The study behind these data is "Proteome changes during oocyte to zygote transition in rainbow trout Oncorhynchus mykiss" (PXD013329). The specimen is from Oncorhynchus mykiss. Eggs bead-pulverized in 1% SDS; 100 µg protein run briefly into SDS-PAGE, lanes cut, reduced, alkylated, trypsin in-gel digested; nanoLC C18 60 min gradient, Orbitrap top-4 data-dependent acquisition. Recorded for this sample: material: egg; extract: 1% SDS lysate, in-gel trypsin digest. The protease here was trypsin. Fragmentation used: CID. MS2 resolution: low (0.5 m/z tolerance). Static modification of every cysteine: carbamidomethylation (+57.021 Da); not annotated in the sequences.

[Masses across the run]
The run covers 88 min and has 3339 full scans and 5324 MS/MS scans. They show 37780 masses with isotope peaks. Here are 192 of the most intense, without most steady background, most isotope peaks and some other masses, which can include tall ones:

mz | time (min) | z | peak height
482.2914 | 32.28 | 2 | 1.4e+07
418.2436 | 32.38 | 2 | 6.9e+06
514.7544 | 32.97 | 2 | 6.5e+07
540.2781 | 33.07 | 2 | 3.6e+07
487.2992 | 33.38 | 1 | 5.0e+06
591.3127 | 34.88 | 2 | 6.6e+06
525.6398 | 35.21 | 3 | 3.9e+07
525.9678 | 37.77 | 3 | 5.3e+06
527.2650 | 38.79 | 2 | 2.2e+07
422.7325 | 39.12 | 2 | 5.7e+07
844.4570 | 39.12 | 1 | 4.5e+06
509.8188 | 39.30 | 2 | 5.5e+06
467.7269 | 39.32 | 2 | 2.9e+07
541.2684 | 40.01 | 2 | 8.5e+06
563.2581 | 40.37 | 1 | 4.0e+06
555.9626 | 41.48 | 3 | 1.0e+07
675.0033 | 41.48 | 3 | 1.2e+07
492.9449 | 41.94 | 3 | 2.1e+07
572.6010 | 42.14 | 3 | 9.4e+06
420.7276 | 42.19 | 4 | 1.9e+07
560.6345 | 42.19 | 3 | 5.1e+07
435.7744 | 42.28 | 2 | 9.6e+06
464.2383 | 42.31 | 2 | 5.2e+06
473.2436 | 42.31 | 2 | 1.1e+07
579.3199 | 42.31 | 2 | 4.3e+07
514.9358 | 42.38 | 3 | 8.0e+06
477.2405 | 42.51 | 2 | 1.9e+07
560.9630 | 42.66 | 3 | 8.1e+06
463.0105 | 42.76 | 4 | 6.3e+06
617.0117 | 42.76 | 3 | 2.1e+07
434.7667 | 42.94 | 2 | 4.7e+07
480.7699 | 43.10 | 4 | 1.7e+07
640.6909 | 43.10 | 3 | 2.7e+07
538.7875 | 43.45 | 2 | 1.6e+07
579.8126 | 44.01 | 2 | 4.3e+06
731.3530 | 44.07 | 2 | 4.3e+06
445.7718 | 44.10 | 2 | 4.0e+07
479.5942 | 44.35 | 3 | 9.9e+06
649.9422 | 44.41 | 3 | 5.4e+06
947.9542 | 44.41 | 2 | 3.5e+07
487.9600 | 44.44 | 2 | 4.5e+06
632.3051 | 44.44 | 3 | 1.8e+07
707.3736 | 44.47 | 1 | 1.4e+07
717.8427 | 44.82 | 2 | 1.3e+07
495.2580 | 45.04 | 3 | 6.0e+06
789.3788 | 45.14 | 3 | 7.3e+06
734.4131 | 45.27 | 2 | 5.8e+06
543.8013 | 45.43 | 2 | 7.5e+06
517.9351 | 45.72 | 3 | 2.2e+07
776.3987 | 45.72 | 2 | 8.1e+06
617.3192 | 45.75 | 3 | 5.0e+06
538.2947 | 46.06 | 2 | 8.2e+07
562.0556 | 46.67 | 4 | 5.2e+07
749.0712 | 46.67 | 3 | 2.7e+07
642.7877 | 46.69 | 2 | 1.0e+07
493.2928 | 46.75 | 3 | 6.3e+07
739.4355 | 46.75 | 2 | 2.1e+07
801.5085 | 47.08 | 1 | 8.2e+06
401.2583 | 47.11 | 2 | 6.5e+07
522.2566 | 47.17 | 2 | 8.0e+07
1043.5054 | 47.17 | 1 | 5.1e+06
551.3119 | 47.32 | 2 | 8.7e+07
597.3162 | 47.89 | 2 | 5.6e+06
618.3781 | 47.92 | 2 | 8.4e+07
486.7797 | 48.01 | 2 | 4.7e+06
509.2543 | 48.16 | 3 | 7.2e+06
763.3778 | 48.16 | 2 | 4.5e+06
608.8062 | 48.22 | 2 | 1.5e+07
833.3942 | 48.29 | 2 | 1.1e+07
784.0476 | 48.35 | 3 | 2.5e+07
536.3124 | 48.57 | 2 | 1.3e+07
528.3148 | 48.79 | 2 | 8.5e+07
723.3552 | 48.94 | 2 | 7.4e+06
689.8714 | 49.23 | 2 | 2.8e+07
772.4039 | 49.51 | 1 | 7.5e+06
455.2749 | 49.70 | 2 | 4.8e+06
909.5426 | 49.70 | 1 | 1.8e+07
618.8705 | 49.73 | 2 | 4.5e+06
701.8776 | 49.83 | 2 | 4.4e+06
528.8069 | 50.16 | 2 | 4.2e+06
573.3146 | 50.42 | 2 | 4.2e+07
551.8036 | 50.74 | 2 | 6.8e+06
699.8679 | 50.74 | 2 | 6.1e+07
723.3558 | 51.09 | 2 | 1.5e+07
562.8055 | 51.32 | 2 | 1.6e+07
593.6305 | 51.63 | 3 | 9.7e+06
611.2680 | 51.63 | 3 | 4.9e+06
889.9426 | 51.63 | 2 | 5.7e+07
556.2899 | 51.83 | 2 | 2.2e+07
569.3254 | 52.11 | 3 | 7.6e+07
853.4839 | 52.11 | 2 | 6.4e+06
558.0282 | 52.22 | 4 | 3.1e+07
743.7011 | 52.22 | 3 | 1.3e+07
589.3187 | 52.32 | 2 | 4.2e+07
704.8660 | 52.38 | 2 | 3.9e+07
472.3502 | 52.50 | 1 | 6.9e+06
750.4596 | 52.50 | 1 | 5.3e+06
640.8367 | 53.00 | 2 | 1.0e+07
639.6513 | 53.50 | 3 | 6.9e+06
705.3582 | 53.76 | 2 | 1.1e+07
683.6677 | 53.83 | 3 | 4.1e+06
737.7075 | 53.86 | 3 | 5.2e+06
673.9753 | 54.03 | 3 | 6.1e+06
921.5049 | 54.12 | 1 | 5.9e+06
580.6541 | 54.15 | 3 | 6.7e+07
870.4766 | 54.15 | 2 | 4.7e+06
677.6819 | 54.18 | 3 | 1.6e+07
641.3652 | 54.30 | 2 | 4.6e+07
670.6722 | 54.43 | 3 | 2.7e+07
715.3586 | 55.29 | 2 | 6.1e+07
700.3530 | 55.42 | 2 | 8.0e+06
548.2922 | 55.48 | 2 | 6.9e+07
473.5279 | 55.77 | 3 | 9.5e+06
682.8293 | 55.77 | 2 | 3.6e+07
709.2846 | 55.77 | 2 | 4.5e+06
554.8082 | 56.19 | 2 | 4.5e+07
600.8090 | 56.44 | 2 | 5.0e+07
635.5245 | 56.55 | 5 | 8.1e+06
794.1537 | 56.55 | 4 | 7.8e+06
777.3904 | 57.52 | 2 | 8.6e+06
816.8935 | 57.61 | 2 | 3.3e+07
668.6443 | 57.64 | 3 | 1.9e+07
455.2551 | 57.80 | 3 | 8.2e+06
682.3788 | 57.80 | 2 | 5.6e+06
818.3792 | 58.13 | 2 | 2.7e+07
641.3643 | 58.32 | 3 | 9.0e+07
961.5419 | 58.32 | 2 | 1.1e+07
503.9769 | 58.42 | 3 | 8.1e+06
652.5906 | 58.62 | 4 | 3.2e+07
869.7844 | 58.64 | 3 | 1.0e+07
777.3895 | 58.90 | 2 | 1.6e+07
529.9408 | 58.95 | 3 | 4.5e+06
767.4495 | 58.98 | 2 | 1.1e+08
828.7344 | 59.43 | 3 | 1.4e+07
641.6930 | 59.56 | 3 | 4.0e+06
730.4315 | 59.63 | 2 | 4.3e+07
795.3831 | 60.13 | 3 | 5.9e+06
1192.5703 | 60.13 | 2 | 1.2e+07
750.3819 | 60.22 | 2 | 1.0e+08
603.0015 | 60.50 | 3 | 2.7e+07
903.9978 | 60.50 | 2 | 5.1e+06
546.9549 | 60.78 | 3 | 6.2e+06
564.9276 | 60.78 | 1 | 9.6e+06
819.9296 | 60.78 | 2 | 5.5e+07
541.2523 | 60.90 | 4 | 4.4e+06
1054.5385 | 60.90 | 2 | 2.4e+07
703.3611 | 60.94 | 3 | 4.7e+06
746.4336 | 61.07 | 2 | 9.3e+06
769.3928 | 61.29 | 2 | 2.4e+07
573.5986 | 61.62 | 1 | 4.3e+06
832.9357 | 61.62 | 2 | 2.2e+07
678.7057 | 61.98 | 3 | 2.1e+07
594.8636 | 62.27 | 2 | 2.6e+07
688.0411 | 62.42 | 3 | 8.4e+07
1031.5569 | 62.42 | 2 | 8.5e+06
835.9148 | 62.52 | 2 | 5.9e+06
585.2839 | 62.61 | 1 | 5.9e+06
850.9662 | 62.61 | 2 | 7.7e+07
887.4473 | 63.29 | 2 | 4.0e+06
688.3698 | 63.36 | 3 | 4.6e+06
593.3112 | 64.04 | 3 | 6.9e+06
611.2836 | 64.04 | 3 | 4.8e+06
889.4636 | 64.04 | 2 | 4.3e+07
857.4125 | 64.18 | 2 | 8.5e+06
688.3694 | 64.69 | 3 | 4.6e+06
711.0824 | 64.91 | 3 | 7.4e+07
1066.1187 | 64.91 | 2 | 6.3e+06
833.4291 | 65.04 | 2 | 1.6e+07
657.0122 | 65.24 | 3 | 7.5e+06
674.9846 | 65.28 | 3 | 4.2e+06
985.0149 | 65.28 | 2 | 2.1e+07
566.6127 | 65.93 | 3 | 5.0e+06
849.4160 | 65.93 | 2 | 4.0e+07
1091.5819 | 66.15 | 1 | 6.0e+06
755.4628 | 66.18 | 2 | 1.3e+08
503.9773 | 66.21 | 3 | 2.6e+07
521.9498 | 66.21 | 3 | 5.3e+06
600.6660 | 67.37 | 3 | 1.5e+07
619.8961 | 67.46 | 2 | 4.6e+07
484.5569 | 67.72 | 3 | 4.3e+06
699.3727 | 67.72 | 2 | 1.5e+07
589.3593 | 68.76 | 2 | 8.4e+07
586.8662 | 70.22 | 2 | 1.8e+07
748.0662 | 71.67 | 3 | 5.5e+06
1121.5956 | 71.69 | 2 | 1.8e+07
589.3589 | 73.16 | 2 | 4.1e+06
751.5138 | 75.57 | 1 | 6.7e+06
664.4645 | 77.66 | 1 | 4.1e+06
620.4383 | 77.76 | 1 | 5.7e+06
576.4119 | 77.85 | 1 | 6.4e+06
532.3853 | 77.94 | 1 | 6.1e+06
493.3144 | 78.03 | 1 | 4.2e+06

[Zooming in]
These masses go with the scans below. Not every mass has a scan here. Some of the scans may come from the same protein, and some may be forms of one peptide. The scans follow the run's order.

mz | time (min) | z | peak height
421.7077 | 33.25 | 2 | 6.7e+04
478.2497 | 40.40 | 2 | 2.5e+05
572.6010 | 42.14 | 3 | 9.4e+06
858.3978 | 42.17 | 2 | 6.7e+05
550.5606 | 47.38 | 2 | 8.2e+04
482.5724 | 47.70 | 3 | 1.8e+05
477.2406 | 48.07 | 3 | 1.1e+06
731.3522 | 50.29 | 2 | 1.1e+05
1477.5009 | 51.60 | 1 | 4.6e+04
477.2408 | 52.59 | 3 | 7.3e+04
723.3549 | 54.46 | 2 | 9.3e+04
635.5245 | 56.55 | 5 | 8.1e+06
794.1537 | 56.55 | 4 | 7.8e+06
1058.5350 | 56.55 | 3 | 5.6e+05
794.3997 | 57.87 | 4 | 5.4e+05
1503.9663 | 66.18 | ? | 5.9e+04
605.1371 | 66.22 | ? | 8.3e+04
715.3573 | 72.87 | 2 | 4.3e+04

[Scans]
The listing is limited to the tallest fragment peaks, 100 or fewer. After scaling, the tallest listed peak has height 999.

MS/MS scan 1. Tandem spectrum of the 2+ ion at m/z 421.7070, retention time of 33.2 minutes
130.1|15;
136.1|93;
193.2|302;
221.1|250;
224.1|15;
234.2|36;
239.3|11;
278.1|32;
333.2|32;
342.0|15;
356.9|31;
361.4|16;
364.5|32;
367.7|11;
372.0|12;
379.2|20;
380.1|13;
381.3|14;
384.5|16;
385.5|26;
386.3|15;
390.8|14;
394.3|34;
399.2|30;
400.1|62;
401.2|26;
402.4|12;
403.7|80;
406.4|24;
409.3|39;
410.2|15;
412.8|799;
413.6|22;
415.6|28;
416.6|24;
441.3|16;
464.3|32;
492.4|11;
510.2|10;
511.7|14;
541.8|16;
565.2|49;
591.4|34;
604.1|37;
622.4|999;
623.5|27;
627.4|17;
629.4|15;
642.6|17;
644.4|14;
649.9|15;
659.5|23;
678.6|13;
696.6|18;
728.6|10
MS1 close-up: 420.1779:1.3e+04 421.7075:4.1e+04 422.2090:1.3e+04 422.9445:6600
Annotation: 234.2 is y2, 333.2 is y3, 464.3 is y4, 565.2 is y5, 622.4 is y6, 221.1 is b2, 278.1 is b3, 379.2 is b4, 193.2 is a2, 412.8 is prec-18^2+, 136.1 is imm(Y), 623.5 is y6 M+1
Rank 1: GYGTMVSK - confident, 99%
Protein: Vitellogenin (vtg1, Q92093)

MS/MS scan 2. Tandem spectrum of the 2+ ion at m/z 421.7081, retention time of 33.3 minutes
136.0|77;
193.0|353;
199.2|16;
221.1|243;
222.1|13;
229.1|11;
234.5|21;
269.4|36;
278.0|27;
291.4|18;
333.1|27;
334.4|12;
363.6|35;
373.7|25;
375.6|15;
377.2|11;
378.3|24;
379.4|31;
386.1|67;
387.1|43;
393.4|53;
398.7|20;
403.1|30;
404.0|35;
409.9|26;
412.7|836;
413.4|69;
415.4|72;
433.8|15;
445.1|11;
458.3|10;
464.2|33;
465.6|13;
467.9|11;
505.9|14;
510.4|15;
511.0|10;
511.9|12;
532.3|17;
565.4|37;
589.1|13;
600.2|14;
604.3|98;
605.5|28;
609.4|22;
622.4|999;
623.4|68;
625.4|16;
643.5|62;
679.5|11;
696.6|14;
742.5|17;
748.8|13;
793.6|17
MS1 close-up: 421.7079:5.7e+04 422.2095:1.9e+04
Same precursor as scan 1 and at about the same time. Shared peaks include scan 1's b2, b3, y3, y4, y5 and y6.
Annotation: 333.1 is y3, 464.2 is y4, 565.4 is y5, 622.4 is y6, 393.4 is y7^2+, 221.1 is b2, 278.0 is b3, 609.4 is b6, 604.3 is y6-18, 193.0 is a2, 412.7 is prec-18^2+, 136.0 is imm(Y), 605.5 is y6-18 M+1, 623.4 is y6 M+1
Rank 1: GYGTMVSK - confident, 99%
Protein: Vitellogenin (vtg1, Q92093)

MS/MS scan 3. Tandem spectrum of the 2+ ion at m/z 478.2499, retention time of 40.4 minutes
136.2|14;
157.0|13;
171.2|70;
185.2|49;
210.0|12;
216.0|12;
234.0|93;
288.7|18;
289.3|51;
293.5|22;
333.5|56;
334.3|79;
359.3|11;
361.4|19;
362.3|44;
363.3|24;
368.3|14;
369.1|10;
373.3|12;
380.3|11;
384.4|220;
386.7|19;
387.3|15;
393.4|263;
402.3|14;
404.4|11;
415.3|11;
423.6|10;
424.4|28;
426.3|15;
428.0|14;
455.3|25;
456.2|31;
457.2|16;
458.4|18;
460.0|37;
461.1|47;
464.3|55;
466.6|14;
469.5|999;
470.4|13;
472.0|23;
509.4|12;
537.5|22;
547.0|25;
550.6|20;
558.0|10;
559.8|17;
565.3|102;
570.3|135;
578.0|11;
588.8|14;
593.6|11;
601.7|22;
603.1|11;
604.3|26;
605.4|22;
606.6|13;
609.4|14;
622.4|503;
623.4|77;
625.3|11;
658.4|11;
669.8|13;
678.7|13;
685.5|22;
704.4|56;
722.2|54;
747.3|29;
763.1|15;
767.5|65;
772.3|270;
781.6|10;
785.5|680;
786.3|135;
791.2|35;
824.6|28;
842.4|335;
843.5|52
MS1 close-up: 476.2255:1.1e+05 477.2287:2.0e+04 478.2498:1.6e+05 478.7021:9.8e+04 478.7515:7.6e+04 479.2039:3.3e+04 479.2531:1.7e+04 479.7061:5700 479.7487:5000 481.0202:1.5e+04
Compared with scan 2, this peptide measures about 113.08 Da heavier. The peaks in common include that scan's y3, y5, y6 and y7^2+. Shifted by that mass: scan 2's b2 to 334.3 (b3 here).
Annotation: 234.0 is y2, 333.5 is y3, 565.3 is y5, 622.4 is y6, 785.5 is y7, 393.4 is y7^2+, 842.4 is y8, 171.2 is b2, 334.3 is b3, 604.3 is y6-18, 767.5 is y7-18, 384.4 is y7-18^2+, 824.6 is y8-18, 704.4 is b7-18, 469.5 is prec-18^2+, 786.3 is y7 M+1, 843.5 is y8 M+1
Rank 1: LGYGTMVSK - confident, 99%
Protein: Vitellogenin (vtg1, Q92093)

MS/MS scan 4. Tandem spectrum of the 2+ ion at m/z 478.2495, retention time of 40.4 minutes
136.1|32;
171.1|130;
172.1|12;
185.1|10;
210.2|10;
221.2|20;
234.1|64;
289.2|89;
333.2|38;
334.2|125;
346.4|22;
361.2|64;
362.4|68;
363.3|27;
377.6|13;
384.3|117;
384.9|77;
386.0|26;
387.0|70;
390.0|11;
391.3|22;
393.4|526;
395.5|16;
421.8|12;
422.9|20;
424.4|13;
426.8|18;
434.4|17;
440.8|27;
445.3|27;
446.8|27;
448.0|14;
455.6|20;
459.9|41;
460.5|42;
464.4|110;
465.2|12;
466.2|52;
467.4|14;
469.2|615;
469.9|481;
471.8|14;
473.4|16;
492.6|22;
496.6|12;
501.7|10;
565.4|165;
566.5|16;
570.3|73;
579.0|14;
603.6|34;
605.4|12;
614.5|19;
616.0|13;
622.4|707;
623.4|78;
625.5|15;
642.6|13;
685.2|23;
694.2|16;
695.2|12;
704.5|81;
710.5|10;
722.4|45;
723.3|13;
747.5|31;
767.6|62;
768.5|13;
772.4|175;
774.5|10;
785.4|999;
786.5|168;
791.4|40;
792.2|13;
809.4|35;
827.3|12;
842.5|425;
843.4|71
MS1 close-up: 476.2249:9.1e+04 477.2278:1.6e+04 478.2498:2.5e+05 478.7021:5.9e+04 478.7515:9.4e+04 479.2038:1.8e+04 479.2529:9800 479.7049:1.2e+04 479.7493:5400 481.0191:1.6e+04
Same precursor as scan 3 and at about the same time. The peaks in common include scan 3's b3, y2, y3, y5, y6, y7, y7^2+ and y8.
Annotation: 234.1 is y2, 333.2 is y3, 464.4 is y4, 565.4 is y5, 622.4 is y6, 785.4 is y7, 393.4 is y7^2+, 842.5 is y8, 171.1 is b2, 334.2 is b3, 391.3 is b4, 623.4 is b6, 722.4 is b7, 809.4 is b8, 384.3 is y7-18^2+, 704.5 is b7-18, 791.4 is b8-18, 469.2 is prec-18^2+, 136.1 is imm(Y), 465.2 is y4 M+1, 566.5 is y5 M+1, 723.3 is b7 M+1, 786.5 is y7 M+1, 843.4 is y8 M+1
Rank 1: LGYGTMVSK - confident, 99%
Protein: Vitellogenin (vtg1, Q92093)

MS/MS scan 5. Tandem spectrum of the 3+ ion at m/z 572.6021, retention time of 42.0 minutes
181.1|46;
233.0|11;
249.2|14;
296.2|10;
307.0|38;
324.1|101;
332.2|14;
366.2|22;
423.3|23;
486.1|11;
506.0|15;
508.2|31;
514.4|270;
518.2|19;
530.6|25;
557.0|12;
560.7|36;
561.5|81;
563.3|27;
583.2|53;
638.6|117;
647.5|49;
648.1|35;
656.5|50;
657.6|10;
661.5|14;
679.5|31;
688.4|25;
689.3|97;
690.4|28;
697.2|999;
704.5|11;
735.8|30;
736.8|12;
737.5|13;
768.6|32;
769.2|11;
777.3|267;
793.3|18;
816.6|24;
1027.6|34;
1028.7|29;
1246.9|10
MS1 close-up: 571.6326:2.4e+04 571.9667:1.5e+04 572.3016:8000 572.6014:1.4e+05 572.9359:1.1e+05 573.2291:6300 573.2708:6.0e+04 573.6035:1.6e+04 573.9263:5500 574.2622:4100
Annotation: 656.5 is y6, 816.6 is y7, 1027.6 is y9, 514.4 is y9^2+, 583.2 is y10^2+, 647.5 is y11^2+, 697.2 is y12^2+, 777.3 is y13^2+, 324.1 is b2, 423.3 is b3, 689.3 is b5, 679.5 is b11^2+, 735.8 is b12^2+, 638.6 is y11-18^2+ or y6-18, 657.6 is y6 M+1, 690.4 is b5 M+1
Rank 1: YCVEHPNCPAELVK - confident, 99%
Protein: Vitellogenin (vtg1, Q92093)

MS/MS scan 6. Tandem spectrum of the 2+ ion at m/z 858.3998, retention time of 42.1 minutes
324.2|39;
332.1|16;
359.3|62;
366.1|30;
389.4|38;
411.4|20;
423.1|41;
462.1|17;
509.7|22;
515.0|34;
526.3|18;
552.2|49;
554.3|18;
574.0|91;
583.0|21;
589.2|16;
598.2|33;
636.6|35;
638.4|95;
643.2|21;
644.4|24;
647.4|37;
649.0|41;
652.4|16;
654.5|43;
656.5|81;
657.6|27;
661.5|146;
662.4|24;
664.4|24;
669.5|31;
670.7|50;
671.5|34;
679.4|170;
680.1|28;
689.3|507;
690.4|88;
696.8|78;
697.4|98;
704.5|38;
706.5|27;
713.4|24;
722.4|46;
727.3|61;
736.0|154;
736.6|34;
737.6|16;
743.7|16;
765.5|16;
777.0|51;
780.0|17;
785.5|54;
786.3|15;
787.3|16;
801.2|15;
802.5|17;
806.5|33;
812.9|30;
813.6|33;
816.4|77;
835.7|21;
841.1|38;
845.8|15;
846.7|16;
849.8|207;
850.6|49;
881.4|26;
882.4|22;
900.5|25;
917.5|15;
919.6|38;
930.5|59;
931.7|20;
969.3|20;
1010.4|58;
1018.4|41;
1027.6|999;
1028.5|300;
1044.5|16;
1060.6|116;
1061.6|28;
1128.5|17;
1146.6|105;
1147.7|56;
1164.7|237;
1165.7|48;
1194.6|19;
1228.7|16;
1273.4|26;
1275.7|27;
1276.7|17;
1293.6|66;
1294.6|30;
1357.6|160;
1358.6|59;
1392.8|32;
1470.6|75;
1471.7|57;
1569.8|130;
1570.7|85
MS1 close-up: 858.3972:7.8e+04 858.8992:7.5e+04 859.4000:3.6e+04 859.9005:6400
Same neutral mass as scan 5, at another charge and at about the same time. The peaks in common include scan 5's b5, b11^2+, b12^2+, y6, y7, y9, y10^2+ and y11^2+.
Annotation: 359.3 is y3, 656.5 is y6, 816.4 is y7, 930.5 is y8, 1027.6 is y9, 1164.7 is y10, 583.0 is y10^2+, 1293.6 is y11, 647.4 is y11^2+, 1392.8 is y12, 324.2 is b2, 423.1 is b3, 552.2 is b4, 689.3 is b5, 900.5 is b7, 1060.6 is b8, 1357.6 is b11, 679.4 is b11^2+, 1470.6 is b12, 736.0 is b12^2+, 1569.8 is b13, 1146.6 is y10-18, 574.0 is y10-18^2+, 1275.7 is y11-18, 661.5 is a5, 638.4 is y6-18 or y11-18^2+, 657.6 is y6 M+1, 690.4 is b5 M+1, 1028.5 is y9 M+1, 1061.6 is b8 M+1, 1165.7 is y10 M+1, 1294.6 is y11 M+1, 1358.6 is b11 M+1, 1471.7 is b12 M+1, 1570.7 is b13 M+1
Rank 1: YCVEHPNCPAELVK - confident, 99%
Protein: Vitellogenin (vtg1, Q92093)

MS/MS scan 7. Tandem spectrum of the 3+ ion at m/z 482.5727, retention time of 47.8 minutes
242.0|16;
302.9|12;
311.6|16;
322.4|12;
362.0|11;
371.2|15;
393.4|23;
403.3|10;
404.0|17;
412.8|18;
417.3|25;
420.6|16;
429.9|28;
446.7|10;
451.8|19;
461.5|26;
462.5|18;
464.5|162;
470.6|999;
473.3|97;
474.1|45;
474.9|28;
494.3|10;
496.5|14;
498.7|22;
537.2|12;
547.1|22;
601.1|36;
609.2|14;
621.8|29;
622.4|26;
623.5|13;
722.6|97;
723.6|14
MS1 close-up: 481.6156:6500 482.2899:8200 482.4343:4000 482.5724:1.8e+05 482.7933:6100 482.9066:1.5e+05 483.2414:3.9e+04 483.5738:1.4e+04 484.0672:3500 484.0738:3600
Relative to scan 4, the neutral mass is about 490.21 Da heavier. Recurring here: scan 4's y4, y6 and y7^2+.
Annotation: 464.5 is y4, 622.4 is y6, 393.4 is y7^2+, 473.3 is b4-18, 623.5 is y6 M+1
Rank 1: ELTM(+15.99)LGYGTMVSK - possible, 50%
Protein: Vitellogenin (vtg1, Q92093), if the peptide is right

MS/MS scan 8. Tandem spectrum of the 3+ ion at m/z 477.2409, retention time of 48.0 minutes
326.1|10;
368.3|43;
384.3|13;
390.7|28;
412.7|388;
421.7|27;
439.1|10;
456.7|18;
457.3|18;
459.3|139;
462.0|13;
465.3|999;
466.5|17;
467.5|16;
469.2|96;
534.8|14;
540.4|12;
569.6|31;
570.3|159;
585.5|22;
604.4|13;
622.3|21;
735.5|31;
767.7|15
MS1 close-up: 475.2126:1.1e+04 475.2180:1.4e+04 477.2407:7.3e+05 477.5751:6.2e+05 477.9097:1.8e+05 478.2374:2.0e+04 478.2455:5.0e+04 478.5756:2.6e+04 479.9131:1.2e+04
Annotation: 622.3 is y6, 421.7 is y8^2+, 412.7 is y8-18^2+, 469.2 is y9-18^2+, 585.5 is y11-18^2+, 570.3 is b5-18
Rank 1: ELTMLGYGTMVSK - possible, 60%
Protein: Vitellogenin (vtg1, Q92093), if the peptide is right

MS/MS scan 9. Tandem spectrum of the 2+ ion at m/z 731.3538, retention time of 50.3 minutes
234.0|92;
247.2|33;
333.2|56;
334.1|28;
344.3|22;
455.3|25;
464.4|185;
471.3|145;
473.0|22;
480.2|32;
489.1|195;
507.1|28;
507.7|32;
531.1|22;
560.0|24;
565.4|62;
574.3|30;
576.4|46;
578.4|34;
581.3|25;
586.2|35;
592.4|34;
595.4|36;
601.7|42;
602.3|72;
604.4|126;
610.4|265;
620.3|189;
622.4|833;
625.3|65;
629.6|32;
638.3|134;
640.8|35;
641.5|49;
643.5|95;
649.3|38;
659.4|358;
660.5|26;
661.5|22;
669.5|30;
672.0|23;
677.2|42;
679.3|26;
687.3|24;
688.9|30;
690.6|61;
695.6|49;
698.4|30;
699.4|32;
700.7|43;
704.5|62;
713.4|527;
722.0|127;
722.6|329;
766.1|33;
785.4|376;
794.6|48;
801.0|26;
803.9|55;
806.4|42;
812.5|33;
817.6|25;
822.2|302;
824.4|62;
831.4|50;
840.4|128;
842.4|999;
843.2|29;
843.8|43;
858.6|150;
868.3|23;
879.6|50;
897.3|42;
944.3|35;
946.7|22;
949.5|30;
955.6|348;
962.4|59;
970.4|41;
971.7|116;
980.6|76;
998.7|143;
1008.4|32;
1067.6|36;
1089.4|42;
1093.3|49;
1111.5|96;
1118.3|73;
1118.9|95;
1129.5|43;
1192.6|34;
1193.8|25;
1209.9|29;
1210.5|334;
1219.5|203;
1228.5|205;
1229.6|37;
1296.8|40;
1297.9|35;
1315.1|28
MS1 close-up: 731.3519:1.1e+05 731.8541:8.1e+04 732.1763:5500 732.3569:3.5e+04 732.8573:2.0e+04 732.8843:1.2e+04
Relative to scan 4, the neutral mass is about 506.21 Da heavier. Shared peaks include that scan's y2 and y3. Shifted by that mass: that scan's b7 to 1228.5 (b11 here).
Annotation: 234.0 is y2, 333.2 is y3, 480.2 is y4, 581.3 is y5, 638.3 is y6, 858.6 is y8, 971.7 is y9, 1118.9 is y10, 1219.5 is y11, 610.4 is y11^2+, 344.3 is b3, 604.4 is b5, 824.4 is b7, 1228.5 is b11, 620.3 is y6-18, 840.4 is y8-18, 643.5 is b6-18, 1111.5 is b10-18, 1210.5 is b11-18, 576.4 is a5, 722.6 is prec-18^2+, 1229.6 is b11 M+1
Rank 1: ELTM(+15.99)LGYGTM(+15.99)VSK - confident, 99%
Protein: Vitellogenin (vtg1, Q92093)

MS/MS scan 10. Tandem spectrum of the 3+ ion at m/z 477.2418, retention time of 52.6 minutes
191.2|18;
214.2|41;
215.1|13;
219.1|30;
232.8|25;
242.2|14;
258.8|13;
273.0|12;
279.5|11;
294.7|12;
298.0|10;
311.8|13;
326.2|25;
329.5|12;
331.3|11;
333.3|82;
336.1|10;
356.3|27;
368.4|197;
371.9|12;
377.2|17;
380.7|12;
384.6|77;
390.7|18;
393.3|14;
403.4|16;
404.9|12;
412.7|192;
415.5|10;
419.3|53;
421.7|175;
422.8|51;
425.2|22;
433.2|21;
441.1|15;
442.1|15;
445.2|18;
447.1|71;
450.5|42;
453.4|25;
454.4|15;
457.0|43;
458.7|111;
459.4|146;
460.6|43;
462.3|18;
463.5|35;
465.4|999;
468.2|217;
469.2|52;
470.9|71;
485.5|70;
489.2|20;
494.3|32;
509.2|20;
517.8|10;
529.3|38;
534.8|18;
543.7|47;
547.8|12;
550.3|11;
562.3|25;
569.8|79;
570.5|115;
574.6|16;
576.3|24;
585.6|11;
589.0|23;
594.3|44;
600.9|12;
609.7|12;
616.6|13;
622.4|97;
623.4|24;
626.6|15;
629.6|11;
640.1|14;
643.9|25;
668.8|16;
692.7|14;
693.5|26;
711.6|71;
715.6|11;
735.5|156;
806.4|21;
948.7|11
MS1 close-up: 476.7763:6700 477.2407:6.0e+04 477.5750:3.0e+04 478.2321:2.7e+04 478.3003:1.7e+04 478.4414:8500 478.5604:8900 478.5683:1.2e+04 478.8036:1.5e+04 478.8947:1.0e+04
Annotation: 333.3 is y3, 232.8 is y4^2+, 622.4 is y6, 421.7 is y8^2+, 543.7 is y10^2+, 594.3 is y11^2+, 433.2 is b8^2+, 412.7 is y8-18^2+, 326.2 is b3-18, 570.5 is b5-18, 623.4 is y6 M+1
Rank 1: ELTMLGYGTMVSK - confident, 99%
Protein: Vitellogenin (vtg1, Q92093)

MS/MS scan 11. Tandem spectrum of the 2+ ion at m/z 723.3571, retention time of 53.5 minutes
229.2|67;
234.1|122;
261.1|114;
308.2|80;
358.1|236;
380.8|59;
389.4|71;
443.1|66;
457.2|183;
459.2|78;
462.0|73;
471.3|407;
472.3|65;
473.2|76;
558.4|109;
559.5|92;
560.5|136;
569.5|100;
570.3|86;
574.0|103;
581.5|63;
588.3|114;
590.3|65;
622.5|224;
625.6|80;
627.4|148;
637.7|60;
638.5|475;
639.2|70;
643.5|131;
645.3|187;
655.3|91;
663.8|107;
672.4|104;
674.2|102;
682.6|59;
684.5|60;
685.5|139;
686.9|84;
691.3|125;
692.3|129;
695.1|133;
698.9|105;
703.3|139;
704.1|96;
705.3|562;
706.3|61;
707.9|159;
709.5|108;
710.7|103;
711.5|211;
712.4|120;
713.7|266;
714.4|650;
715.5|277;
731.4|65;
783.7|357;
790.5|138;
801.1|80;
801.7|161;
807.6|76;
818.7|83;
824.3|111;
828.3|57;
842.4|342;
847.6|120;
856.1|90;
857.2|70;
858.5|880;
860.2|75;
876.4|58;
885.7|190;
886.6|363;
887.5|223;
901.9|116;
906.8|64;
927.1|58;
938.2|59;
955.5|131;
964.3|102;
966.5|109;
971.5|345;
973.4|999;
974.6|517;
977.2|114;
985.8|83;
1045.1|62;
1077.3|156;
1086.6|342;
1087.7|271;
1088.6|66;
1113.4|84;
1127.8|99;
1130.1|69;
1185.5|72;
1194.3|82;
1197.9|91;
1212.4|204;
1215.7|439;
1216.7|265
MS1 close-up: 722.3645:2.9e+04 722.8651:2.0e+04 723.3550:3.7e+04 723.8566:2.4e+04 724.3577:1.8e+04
Compared with scan 9, this peptide measures about 15.99 Da lighter. Shared peaks include scan 9's y2, y5, y6, y8 and y9. Moved by the same mass: that scan's b5 to 588.3.
Annotation: 234.1 is y2, 581.5 is y5, 638.5 is y6, 858.5 is y8, 971.5 is y9, 588.3 is b5, 645.3 is b6, 966.5 is b9, 1113.4 is b10, 1185.5 is y11-18, 457.2 is b4-18, 570.3 is b5-18, 627.4 is b6-18, 790.5 is b7-18, 714.4 is prec-18^2+
Rank 1: ELTMLGYGTM(+15.99)VSK - confident, 99%
Protein: Vitellogenin (vtg1, Q92093)

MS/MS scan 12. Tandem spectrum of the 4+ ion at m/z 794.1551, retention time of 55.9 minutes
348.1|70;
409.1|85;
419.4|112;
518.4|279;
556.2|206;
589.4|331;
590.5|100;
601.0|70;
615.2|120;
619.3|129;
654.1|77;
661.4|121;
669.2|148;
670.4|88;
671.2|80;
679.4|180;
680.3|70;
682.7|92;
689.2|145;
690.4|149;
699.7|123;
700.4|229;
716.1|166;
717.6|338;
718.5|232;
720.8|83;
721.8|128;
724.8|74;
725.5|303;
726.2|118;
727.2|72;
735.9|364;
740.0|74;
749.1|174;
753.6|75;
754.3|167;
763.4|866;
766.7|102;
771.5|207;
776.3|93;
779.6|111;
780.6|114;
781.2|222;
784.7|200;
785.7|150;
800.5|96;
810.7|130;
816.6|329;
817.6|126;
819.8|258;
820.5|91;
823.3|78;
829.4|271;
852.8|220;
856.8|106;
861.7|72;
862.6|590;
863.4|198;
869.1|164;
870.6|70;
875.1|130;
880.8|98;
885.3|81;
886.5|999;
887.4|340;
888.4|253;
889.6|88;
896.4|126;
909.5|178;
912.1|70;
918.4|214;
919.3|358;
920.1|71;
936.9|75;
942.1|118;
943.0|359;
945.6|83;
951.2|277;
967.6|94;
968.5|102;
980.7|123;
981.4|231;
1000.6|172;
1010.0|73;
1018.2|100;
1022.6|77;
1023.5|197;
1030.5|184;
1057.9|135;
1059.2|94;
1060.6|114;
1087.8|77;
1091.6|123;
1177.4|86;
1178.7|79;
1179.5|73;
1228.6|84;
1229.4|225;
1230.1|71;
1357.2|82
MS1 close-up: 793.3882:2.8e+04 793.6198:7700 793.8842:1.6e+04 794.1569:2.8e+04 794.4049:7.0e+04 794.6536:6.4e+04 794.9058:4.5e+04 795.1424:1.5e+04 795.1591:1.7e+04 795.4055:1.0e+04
Relative to scan 6, the neutral mass is about 1457.81 Da heavier. The peaks in common include that scan's b5, b8, b11^2+ and b12^2+.
Annotation: 348.1 is y3, 419.4 is y4, 518.4 is y5, 589.4 is y6, 717.6 is y7, 816.6 is y8, 1000.6 is y10, 852.8 is y16^2+, 1057.9 is y20^2+, 689.2 is b5, 1060.6 is b8, 1228.6 is b10, 679.4 is b11^2+, 735.9 is b12^2+, 1087.8 is b18^2+, 725.5 is b18^3+, 763.4 is b19^3+, 1229.4 is b21^2+, 862.6 is b22^3+, 886.5 is b23^3+, 919.3 is b24^3+, 943.0 is b25^3+, 1010.0 is b27^3+, 700.4 is y7-17, 870.6 is y9-17, 590.5 is y6 M+1, 817.6 is y8 M+1
Rank 1: YCVEHPNCPAELVKPIHELAVQAVANSK - confident, 99%
Protein: Vitellogenin (vtg1, Q92093)

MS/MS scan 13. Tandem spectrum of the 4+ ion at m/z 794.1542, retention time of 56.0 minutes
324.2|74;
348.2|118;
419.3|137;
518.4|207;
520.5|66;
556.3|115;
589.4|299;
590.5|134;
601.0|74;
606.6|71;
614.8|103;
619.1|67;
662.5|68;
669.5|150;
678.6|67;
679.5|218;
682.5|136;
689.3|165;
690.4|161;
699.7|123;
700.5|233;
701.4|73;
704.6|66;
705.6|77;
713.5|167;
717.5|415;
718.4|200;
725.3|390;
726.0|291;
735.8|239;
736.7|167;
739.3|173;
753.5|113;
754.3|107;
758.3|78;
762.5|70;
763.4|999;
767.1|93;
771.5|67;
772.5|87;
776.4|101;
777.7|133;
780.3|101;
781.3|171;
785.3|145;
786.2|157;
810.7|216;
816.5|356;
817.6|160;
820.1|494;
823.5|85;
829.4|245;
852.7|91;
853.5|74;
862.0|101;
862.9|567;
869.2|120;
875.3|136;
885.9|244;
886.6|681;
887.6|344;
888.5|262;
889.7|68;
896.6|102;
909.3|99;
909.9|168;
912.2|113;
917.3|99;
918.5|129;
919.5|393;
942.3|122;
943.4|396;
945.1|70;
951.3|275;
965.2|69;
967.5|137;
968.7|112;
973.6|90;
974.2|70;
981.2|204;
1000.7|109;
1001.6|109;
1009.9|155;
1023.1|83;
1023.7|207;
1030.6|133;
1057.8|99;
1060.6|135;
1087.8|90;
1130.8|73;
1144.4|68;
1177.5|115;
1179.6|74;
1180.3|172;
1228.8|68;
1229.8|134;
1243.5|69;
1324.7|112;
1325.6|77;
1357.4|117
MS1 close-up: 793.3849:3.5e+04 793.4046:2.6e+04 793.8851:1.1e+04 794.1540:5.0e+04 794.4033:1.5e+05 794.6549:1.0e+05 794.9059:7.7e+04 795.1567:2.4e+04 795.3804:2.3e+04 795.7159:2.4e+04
Same precursor as scan 12 and at about the same time. Recurring here: that scan's y4, y5, y6, y7, y8, y10, y16^2+ and y20^2+.
Annotation: 348.2 is y3, 419.3 is y4, 518.4 is y5, 589.4 is y6, 717.5 is y7, 816.5 is y8, 887.6 is y9, 1000.7 is y10, 739.3 is y14^2+, 852.7 is y16^2+, 909.3 is y17^2+, 973.6 is y18^2+, 1057.8 is y20^2+, 705.6 is y20^3+, 1243.5 is y23^2+, 324.2 is b2, 689.3 is b5, 1060.6 is b8, 614.8 is b10^2+, 679.5 is b11^2+, 1023.1 is b17^2+, 1087.8 is b18^2+, 725.3 is b18^3+, 1144.4 is b19^2+, 763.4 is b19^3+, 1179.6 is b20^2+, 820.1 is b21^3+, 862.9 is b22^3+, 919.5 is b24^3+, 700.5 is y7-17, 590.5 is y6 M+1, 701.4 is y7-17 M+1, 718.4 is y7 M+1, 817.6 is y8 M+1
Rank 1: YCVEHPNCPAELVKPIHELAVQAVANSK - confident, 99%
Protein: Vitellogenin (vtg1, Q92093)

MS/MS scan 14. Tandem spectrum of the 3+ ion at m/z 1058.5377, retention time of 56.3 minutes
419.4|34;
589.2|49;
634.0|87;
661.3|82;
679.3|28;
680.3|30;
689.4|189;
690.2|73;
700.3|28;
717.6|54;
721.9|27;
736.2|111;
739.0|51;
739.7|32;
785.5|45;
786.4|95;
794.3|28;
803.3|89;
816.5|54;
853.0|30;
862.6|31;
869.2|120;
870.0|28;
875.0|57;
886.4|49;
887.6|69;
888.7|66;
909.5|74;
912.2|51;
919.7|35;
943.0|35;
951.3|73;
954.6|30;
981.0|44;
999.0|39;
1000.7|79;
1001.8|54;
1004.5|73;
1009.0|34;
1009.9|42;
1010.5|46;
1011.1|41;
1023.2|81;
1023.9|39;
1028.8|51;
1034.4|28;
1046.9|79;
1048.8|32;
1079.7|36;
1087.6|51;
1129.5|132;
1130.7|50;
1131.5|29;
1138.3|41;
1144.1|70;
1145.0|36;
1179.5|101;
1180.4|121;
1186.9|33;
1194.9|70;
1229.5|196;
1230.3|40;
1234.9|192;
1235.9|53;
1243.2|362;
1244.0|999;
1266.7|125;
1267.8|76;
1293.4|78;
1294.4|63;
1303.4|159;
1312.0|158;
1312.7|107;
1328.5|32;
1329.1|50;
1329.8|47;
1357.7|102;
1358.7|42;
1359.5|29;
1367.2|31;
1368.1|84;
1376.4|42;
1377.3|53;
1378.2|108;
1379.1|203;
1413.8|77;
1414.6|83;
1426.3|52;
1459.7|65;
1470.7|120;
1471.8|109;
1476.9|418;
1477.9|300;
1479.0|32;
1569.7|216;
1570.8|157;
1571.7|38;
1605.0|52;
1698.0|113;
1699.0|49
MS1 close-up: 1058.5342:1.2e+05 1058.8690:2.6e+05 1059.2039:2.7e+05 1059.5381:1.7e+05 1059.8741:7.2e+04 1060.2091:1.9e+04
The same neutral mass as scan 12, in a different charge state and at about the same time. Recurring here: scan 12's b5, b12^2+, b18^2+, b21^2+, y4, y7 and y8.
Annotation: 419.4 is y4, 717.6 is y7, 816.5 is y8, 887.6 is y9, 1266.7 is y12, 634.0 is y12^2+, 1476.9 is y14, 739.0 is y14^2+, 1605.0 is y15, 803.3 is y15^2+, 1243.2 is y23^2+, 1312.0 is y24^2+, 1376.4 is y25^2+, 689.4 is b5, 786.4 is b6, 1357.7 is b11, 1470.7 is b12, 736.2 is b12^2+, 1569.7 is b13, 785.5 is b13^2+, 954.6 is b16^2+, 1023.2 is b17^2+, 1087.6 is b18^2+, 1144.1 is b19^2+, 1179.5 is b20^2+, 1229.5 is b21^2+, 1293.4 is b22^2+, 1378.2 is b24^2+, 1413.8 is b25^2+, 661.3 is a5, 1129.5 is a9 or y11, 690.2 is b5 M+1, 1267.8 is y12 M+1, 1358.7 is b11 M+1, 1471.8 is b12 M+1, 1477.9 is y14 M+1, 1570.8 is b13 M+1
Rank 1: YCVEHPNCPAELVKPIHELAVQAVANSK - confident, 99%
Protein: Vitellogenin (vtg1, Q92093)

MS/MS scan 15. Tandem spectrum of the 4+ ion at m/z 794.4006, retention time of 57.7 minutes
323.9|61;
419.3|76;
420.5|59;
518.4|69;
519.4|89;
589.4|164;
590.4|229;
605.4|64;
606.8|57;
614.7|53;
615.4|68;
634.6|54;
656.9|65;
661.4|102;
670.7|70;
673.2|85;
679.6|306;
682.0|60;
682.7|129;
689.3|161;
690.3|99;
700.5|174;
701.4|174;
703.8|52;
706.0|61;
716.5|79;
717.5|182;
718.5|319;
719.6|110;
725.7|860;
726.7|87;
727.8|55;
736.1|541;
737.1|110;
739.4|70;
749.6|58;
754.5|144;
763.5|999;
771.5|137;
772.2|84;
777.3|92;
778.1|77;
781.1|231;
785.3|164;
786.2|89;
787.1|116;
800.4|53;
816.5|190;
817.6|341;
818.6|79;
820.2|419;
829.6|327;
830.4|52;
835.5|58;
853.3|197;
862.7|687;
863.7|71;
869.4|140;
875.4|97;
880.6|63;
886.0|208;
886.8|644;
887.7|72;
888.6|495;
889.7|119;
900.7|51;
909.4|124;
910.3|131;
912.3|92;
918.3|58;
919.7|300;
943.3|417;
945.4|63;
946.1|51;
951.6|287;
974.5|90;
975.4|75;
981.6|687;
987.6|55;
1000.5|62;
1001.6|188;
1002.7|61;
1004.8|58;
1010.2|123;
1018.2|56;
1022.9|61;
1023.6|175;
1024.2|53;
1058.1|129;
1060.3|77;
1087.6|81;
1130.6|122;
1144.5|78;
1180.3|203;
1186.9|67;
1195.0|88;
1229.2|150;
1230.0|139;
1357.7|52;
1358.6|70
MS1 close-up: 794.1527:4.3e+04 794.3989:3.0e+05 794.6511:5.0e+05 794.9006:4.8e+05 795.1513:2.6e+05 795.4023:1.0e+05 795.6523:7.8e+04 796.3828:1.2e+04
Against scan 12, this peptide measures about 0.98 Da heavier. The peaks in common include scan 12's b23^3+, b24^3+, b25^3+, y4, y5, y6, y16^2+ and y20^2+.
Annotation: 419.3 is y4, 518.4 is y5, 589.4 is y6, 718.5 is y7, 817.6 is y8, 888.6 is y9, 1001.6 is y10, 1130.6 is y11, 739.4 is y14^2+, 853.3 is y16^2+, 974.5 is y18^2+, 1058.1 is y20^2+, 829.6 is y23^3+, 875.4 is y24^3+, 951.6 is y26^3+, 689.3 is b5, 1357.7 is b11, 679.6 is b11^2+, 736.1 is b12^2+, 682.7 is b17^3+, 1087.6 is b18^2+, 725.7 is b18^3+, 763.5 is b19^3+, 787.1 is b20^3+, 1229.2 is b21^2+, 820.2 is b21^3+, 886.8 is b23^3+, 919.7 is b24^3+, 943.3 is b25^3+, 981.6 is b26^3+, 661.4 is a5, 719.6 is y7 M+1, 818.6 is y8 M+1, 889.7 is y9 M+1, 1002.7 is y10 M+1
Rank 1: YCVEHPNCPAELVKPIHELAVQ(+0.98)AVANSK - possible, 55% or YCVEHPNCPAELVKPIHELAVQAVAN(+0.98)SK - unlikely, 35%
Same sequence; the site is what is uncertain.
Protein: Vitellogenin (vtg1, Q92093)

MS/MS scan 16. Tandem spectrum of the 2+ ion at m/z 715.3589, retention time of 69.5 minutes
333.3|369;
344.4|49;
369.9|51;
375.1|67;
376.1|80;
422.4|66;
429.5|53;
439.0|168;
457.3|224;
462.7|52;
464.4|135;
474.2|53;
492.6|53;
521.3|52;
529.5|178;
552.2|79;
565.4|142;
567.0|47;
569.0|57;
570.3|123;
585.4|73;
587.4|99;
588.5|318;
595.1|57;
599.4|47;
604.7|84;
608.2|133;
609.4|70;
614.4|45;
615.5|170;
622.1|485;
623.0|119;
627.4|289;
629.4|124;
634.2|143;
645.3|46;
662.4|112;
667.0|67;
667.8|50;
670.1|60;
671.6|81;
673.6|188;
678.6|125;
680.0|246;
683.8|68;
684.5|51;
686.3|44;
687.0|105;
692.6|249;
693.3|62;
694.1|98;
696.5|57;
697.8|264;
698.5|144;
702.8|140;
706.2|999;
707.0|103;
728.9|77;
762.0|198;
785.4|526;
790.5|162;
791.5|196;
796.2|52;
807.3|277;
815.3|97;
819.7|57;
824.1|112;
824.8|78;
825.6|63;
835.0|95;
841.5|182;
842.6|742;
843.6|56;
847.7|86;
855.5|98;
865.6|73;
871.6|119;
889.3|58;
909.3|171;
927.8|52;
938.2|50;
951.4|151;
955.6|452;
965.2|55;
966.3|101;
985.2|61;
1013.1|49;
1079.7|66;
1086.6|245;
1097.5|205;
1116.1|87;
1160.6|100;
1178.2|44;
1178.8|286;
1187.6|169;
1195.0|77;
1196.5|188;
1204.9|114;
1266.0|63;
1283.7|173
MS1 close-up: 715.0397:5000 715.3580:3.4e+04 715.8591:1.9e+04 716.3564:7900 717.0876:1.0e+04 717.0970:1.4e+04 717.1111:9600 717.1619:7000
Against scan 11, the neutral mass is about 16.00 Da lighter. Shared peaks include that scan's b5 and b6. Moved by the same mass: scan 11's b10 to 1097.5, y5 to 565.4, y8 to 842.6, y9 to 955.6.
Annotation: 333.3 is y3, 464.4 is y4, 565.4 is y5, 785.4 is y7, 842.6 is y8, 955.6 is y9, 1086.6 is y10, 1187.6 is y11, 344.4 is b3, 588.5 is b5, 645.3 is b6, 1097.5 is b10, 1196.5 is b11, 1283.7 is b12, 457.3 is b4-18, 627.4 is b6-18, 790.5 is b7-18, 706.2 is prec-18^2+, 843.6 is y8 M+1
Rank 1: ELTMLGYGTMVSK - confident, 99%
Protein: Vitellogenin (vtg1, Q92093)

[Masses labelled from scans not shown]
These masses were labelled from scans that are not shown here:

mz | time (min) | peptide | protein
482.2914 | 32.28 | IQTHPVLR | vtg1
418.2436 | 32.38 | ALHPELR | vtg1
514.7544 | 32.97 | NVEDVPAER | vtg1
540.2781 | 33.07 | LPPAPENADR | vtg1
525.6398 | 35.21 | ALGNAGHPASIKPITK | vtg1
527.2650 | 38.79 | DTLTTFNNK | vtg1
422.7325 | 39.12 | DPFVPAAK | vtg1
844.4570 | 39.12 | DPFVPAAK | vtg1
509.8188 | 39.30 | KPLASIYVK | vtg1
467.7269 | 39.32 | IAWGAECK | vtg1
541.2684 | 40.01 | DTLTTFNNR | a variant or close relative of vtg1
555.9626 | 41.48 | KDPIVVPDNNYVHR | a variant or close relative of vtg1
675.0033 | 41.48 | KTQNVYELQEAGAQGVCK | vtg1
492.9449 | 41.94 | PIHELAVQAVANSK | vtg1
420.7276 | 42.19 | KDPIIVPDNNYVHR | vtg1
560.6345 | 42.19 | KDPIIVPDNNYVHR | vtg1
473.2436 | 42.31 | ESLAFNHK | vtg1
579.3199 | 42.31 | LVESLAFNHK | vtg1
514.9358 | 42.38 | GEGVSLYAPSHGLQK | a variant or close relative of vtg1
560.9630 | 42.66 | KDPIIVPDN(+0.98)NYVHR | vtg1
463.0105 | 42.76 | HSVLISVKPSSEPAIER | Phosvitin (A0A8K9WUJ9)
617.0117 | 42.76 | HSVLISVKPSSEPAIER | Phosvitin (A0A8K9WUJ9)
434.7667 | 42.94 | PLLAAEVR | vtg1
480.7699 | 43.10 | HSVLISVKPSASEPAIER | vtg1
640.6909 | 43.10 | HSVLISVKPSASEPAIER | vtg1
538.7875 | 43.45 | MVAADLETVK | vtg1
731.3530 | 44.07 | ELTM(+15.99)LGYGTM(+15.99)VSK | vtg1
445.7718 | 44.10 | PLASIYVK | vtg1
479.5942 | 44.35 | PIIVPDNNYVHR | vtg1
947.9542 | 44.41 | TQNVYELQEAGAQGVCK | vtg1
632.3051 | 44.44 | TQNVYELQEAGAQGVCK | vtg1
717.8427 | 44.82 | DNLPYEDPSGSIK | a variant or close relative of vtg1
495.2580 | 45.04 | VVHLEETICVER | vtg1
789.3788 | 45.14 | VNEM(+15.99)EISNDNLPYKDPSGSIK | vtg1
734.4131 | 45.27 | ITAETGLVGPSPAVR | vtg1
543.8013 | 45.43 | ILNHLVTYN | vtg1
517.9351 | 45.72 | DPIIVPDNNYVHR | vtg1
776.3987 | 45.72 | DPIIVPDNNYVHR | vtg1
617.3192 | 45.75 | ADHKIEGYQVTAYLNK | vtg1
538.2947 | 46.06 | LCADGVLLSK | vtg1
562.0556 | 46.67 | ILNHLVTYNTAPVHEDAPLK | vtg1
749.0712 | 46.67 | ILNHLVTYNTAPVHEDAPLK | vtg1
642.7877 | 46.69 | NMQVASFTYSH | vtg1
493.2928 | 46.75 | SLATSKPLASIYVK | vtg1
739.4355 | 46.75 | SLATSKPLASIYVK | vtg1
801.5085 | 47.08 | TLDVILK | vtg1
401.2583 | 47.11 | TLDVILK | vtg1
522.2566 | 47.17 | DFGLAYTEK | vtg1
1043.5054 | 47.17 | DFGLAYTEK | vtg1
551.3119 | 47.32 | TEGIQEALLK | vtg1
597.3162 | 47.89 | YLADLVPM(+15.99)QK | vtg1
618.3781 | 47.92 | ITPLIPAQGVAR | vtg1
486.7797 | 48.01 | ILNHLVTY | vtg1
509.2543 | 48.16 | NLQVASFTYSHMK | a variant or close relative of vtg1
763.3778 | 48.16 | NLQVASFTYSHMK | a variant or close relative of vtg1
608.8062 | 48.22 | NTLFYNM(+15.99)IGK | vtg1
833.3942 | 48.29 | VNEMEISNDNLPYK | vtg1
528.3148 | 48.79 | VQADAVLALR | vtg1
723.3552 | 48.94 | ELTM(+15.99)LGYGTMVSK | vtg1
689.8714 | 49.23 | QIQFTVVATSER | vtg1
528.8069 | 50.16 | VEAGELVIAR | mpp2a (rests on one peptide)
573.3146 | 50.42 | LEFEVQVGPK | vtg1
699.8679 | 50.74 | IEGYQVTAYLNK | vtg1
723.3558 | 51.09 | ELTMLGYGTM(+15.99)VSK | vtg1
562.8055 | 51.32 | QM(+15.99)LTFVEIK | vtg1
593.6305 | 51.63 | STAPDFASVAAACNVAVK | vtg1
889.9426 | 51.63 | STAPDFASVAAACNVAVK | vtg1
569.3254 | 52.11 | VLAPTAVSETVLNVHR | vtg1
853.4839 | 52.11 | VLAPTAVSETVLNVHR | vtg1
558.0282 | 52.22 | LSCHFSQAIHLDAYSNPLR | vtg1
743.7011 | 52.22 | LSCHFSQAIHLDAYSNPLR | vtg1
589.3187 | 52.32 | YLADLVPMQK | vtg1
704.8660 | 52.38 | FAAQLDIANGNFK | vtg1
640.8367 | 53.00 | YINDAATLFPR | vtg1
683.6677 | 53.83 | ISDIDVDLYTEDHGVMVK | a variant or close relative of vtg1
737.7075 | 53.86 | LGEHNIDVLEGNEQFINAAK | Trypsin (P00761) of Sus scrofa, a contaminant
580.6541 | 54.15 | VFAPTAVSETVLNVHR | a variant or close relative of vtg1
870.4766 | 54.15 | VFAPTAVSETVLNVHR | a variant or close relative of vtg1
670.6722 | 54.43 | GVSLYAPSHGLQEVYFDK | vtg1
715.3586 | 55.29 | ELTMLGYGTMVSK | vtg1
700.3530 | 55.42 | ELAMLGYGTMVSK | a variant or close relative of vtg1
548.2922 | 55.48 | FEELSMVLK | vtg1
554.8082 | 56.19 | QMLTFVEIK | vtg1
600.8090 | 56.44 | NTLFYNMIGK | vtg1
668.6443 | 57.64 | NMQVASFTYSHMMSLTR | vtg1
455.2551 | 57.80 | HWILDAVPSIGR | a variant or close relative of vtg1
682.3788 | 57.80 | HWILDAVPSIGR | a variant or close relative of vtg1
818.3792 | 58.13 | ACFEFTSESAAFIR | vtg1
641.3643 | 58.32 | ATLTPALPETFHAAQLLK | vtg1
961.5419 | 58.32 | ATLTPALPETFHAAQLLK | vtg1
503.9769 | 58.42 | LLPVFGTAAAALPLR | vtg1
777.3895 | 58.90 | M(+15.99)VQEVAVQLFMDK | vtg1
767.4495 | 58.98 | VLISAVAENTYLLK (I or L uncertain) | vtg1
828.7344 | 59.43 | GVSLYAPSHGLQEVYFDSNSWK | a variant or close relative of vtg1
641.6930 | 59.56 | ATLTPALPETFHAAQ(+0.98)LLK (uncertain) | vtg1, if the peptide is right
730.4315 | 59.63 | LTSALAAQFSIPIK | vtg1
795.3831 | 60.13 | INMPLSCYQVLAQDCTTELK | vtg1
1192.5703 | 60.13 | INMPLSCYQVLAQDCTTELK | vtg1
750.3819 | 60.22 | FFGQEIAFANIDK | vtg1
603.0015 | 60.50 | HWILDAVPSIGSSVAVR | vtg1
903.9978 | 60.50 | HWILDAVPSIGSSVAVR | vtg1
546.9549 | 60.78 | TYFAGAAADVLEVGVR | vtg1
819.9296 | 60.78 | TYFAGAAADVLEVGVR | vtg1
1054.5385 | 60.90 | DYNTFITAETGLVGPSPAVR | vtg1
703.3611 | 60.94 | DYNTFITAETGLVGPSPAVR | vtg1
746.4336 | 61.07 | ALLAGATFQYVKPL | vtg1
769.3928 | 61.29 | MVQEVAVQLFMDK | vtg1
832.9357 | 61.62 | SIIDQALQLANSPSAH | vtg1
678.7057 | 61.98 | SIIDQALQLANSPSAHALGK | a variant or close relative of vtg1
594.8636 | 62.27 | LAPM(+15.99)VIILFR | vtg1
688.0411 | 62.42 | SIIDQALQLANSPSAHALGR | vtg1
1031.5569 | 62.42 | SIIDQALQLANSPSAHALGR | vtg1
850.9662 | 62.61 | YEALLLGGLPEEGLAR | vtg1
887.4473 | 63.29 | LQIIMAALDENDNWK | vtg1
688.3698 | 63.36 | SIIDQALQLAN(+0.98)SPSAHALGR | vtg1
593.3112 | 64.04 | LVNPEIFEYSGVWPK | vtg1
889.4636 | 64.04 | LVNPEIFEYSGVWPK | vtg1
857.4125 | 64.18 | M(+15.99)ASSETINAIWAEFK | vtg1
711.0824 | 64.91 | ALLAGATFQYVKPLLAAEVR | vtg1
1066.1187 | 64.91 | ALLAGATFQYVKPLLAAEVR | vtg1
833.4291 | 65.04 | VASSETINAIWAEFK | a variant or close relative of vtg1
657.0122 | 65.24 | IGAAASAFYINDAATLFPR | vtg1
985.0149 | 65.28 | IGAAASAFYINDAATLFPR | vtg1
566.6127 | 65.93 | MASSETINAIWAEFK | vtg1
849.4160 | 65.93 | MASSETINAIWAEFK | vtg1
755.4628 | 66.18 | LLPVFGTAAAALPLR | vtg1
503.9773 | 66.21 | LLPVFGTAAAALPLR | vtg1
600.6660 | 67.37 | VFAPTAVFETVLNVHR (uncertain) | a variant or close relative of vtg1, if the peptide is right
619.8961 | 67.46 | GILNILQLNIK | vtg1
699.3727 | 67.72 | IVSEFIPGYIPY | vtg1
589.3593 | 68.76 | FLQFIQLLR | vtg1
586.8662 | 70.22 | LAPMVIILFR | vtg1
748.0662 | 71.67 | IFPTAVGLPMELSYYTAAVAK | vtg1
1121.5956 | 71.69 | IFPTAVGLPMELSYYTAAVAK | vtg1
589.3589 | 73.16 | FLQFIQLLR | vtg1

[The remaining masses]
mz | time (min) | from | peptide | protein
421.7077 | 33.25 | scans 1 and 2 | GYGTMVSK | vtg1
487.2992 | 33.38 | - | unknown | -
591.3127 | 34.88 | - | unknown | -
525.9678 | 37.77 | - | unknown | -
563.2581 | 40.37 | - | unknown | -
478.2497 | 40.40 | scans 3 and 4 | LGYGTMVSK | vtg1
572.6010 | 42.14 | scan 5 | YCVEHPNCPAELVK | vtg1
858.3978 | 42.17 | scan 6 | YCVEHPNCPAELVK | vtg1
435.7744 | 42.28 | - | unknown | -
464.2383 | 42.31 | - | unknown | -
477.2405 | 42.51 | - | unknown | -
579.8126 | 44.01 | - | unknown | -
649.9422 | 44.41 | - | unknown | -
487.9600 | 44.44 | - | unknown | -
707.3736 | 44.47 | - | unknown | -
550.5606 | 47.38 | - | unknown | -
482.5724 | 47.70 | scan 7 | ELTM(+15.99)LGYGTMVSK (uncertain) | vtg1, if the peptide is right
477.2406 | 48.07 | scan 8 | ELTMLGYGTMVSK (uncertain) | vtg1, if the peptide is right
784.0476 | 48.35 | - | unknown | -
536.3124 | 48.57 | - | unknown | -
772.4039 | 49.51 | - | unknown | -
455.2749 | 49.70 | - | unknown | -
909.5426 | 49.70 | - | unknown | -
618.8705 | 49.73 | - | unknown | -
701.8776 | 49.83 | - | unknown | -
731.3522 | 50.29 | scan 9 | ELTM(+15.99)LGYGTM(+15.99)VSK | vtg1
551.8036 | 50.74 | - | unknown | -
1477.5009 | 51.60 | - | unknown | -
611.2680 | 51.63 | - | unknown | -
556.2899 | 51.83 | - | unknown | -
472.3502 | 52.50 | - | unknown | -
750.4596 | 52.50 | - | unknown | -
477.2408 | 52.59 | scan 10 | ELTMLGYGTMVSK | vtg1
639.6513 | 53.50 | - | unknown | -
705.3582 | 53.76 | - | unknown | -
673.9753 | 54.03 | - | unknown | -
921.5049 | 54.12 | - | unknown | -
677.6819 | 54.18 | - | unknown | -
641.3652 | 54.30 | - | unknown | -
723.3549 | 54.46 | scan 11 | ELTMLGYGTM(+15.99)VSK | vtg1
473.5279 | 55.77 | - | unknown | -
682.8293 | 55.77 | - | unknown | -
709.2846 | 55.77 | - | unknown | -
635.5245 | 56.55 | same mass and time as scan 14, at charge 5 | YCVEHPNCPAELVKPIHELAVQAVANSK | vtg1
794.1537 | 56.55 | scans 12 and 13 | YCVEHPNCPAELVKPIHELAVQAVANSK | vtg1
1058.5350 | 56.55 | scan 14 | YCVEHPNCPAELVKPIHELAVQAVANSK | vtg1
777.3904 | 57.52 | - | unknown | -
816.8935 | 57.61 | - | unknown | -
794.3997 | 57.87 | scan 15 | YCVEHPNCPAELVKPIHELAVQ(+0.98)AVANSK (site uncertain) | vtg1
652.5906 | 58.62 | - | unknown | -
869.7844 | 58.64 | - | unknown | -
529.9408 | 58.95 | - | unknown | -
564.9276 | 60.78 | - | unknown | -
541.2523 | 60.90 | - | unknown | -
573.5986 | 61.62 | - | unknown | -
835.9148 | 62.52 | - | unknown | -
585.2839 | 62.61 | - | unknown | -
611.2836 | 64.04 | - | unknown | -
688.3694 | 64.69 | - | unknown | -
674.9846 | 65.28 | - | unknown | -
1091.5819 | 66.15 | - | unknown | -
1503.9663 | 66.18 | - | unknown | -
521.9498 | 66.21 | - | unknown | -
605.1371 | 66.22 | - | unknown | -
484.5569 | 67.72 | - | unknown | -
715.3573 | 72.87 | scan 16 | ELTMLGYGTMVSK | vtg1
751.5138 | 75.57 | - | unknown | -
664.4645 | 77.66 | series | likely an ethoxylated polymer, in a series with steps of C2H4O | -
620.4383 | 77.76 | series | likely an ethoxylated polymer, in a series with steps of C2H4O | -
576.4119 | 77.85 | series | likely an ethoxylated polymer, in a series with steps of C2H4O | -
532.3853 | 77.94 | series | likely an ethoxylated polymer, in a series with steps of C2H4O | -
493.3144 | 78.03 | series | likely an ethoxylated polymer, in a series with steps of C2H4O | -

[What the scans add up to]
- Scans 1, 2, 3, 4, 5, 6, 9, 10, 11, 12, 13, 14, 15 and 16: 5 peptides of Vitellogenin (vtg1, Q92093). These scans cover residues 433-473 of its 1659 residues. Scans 7 and 8 may belong here too.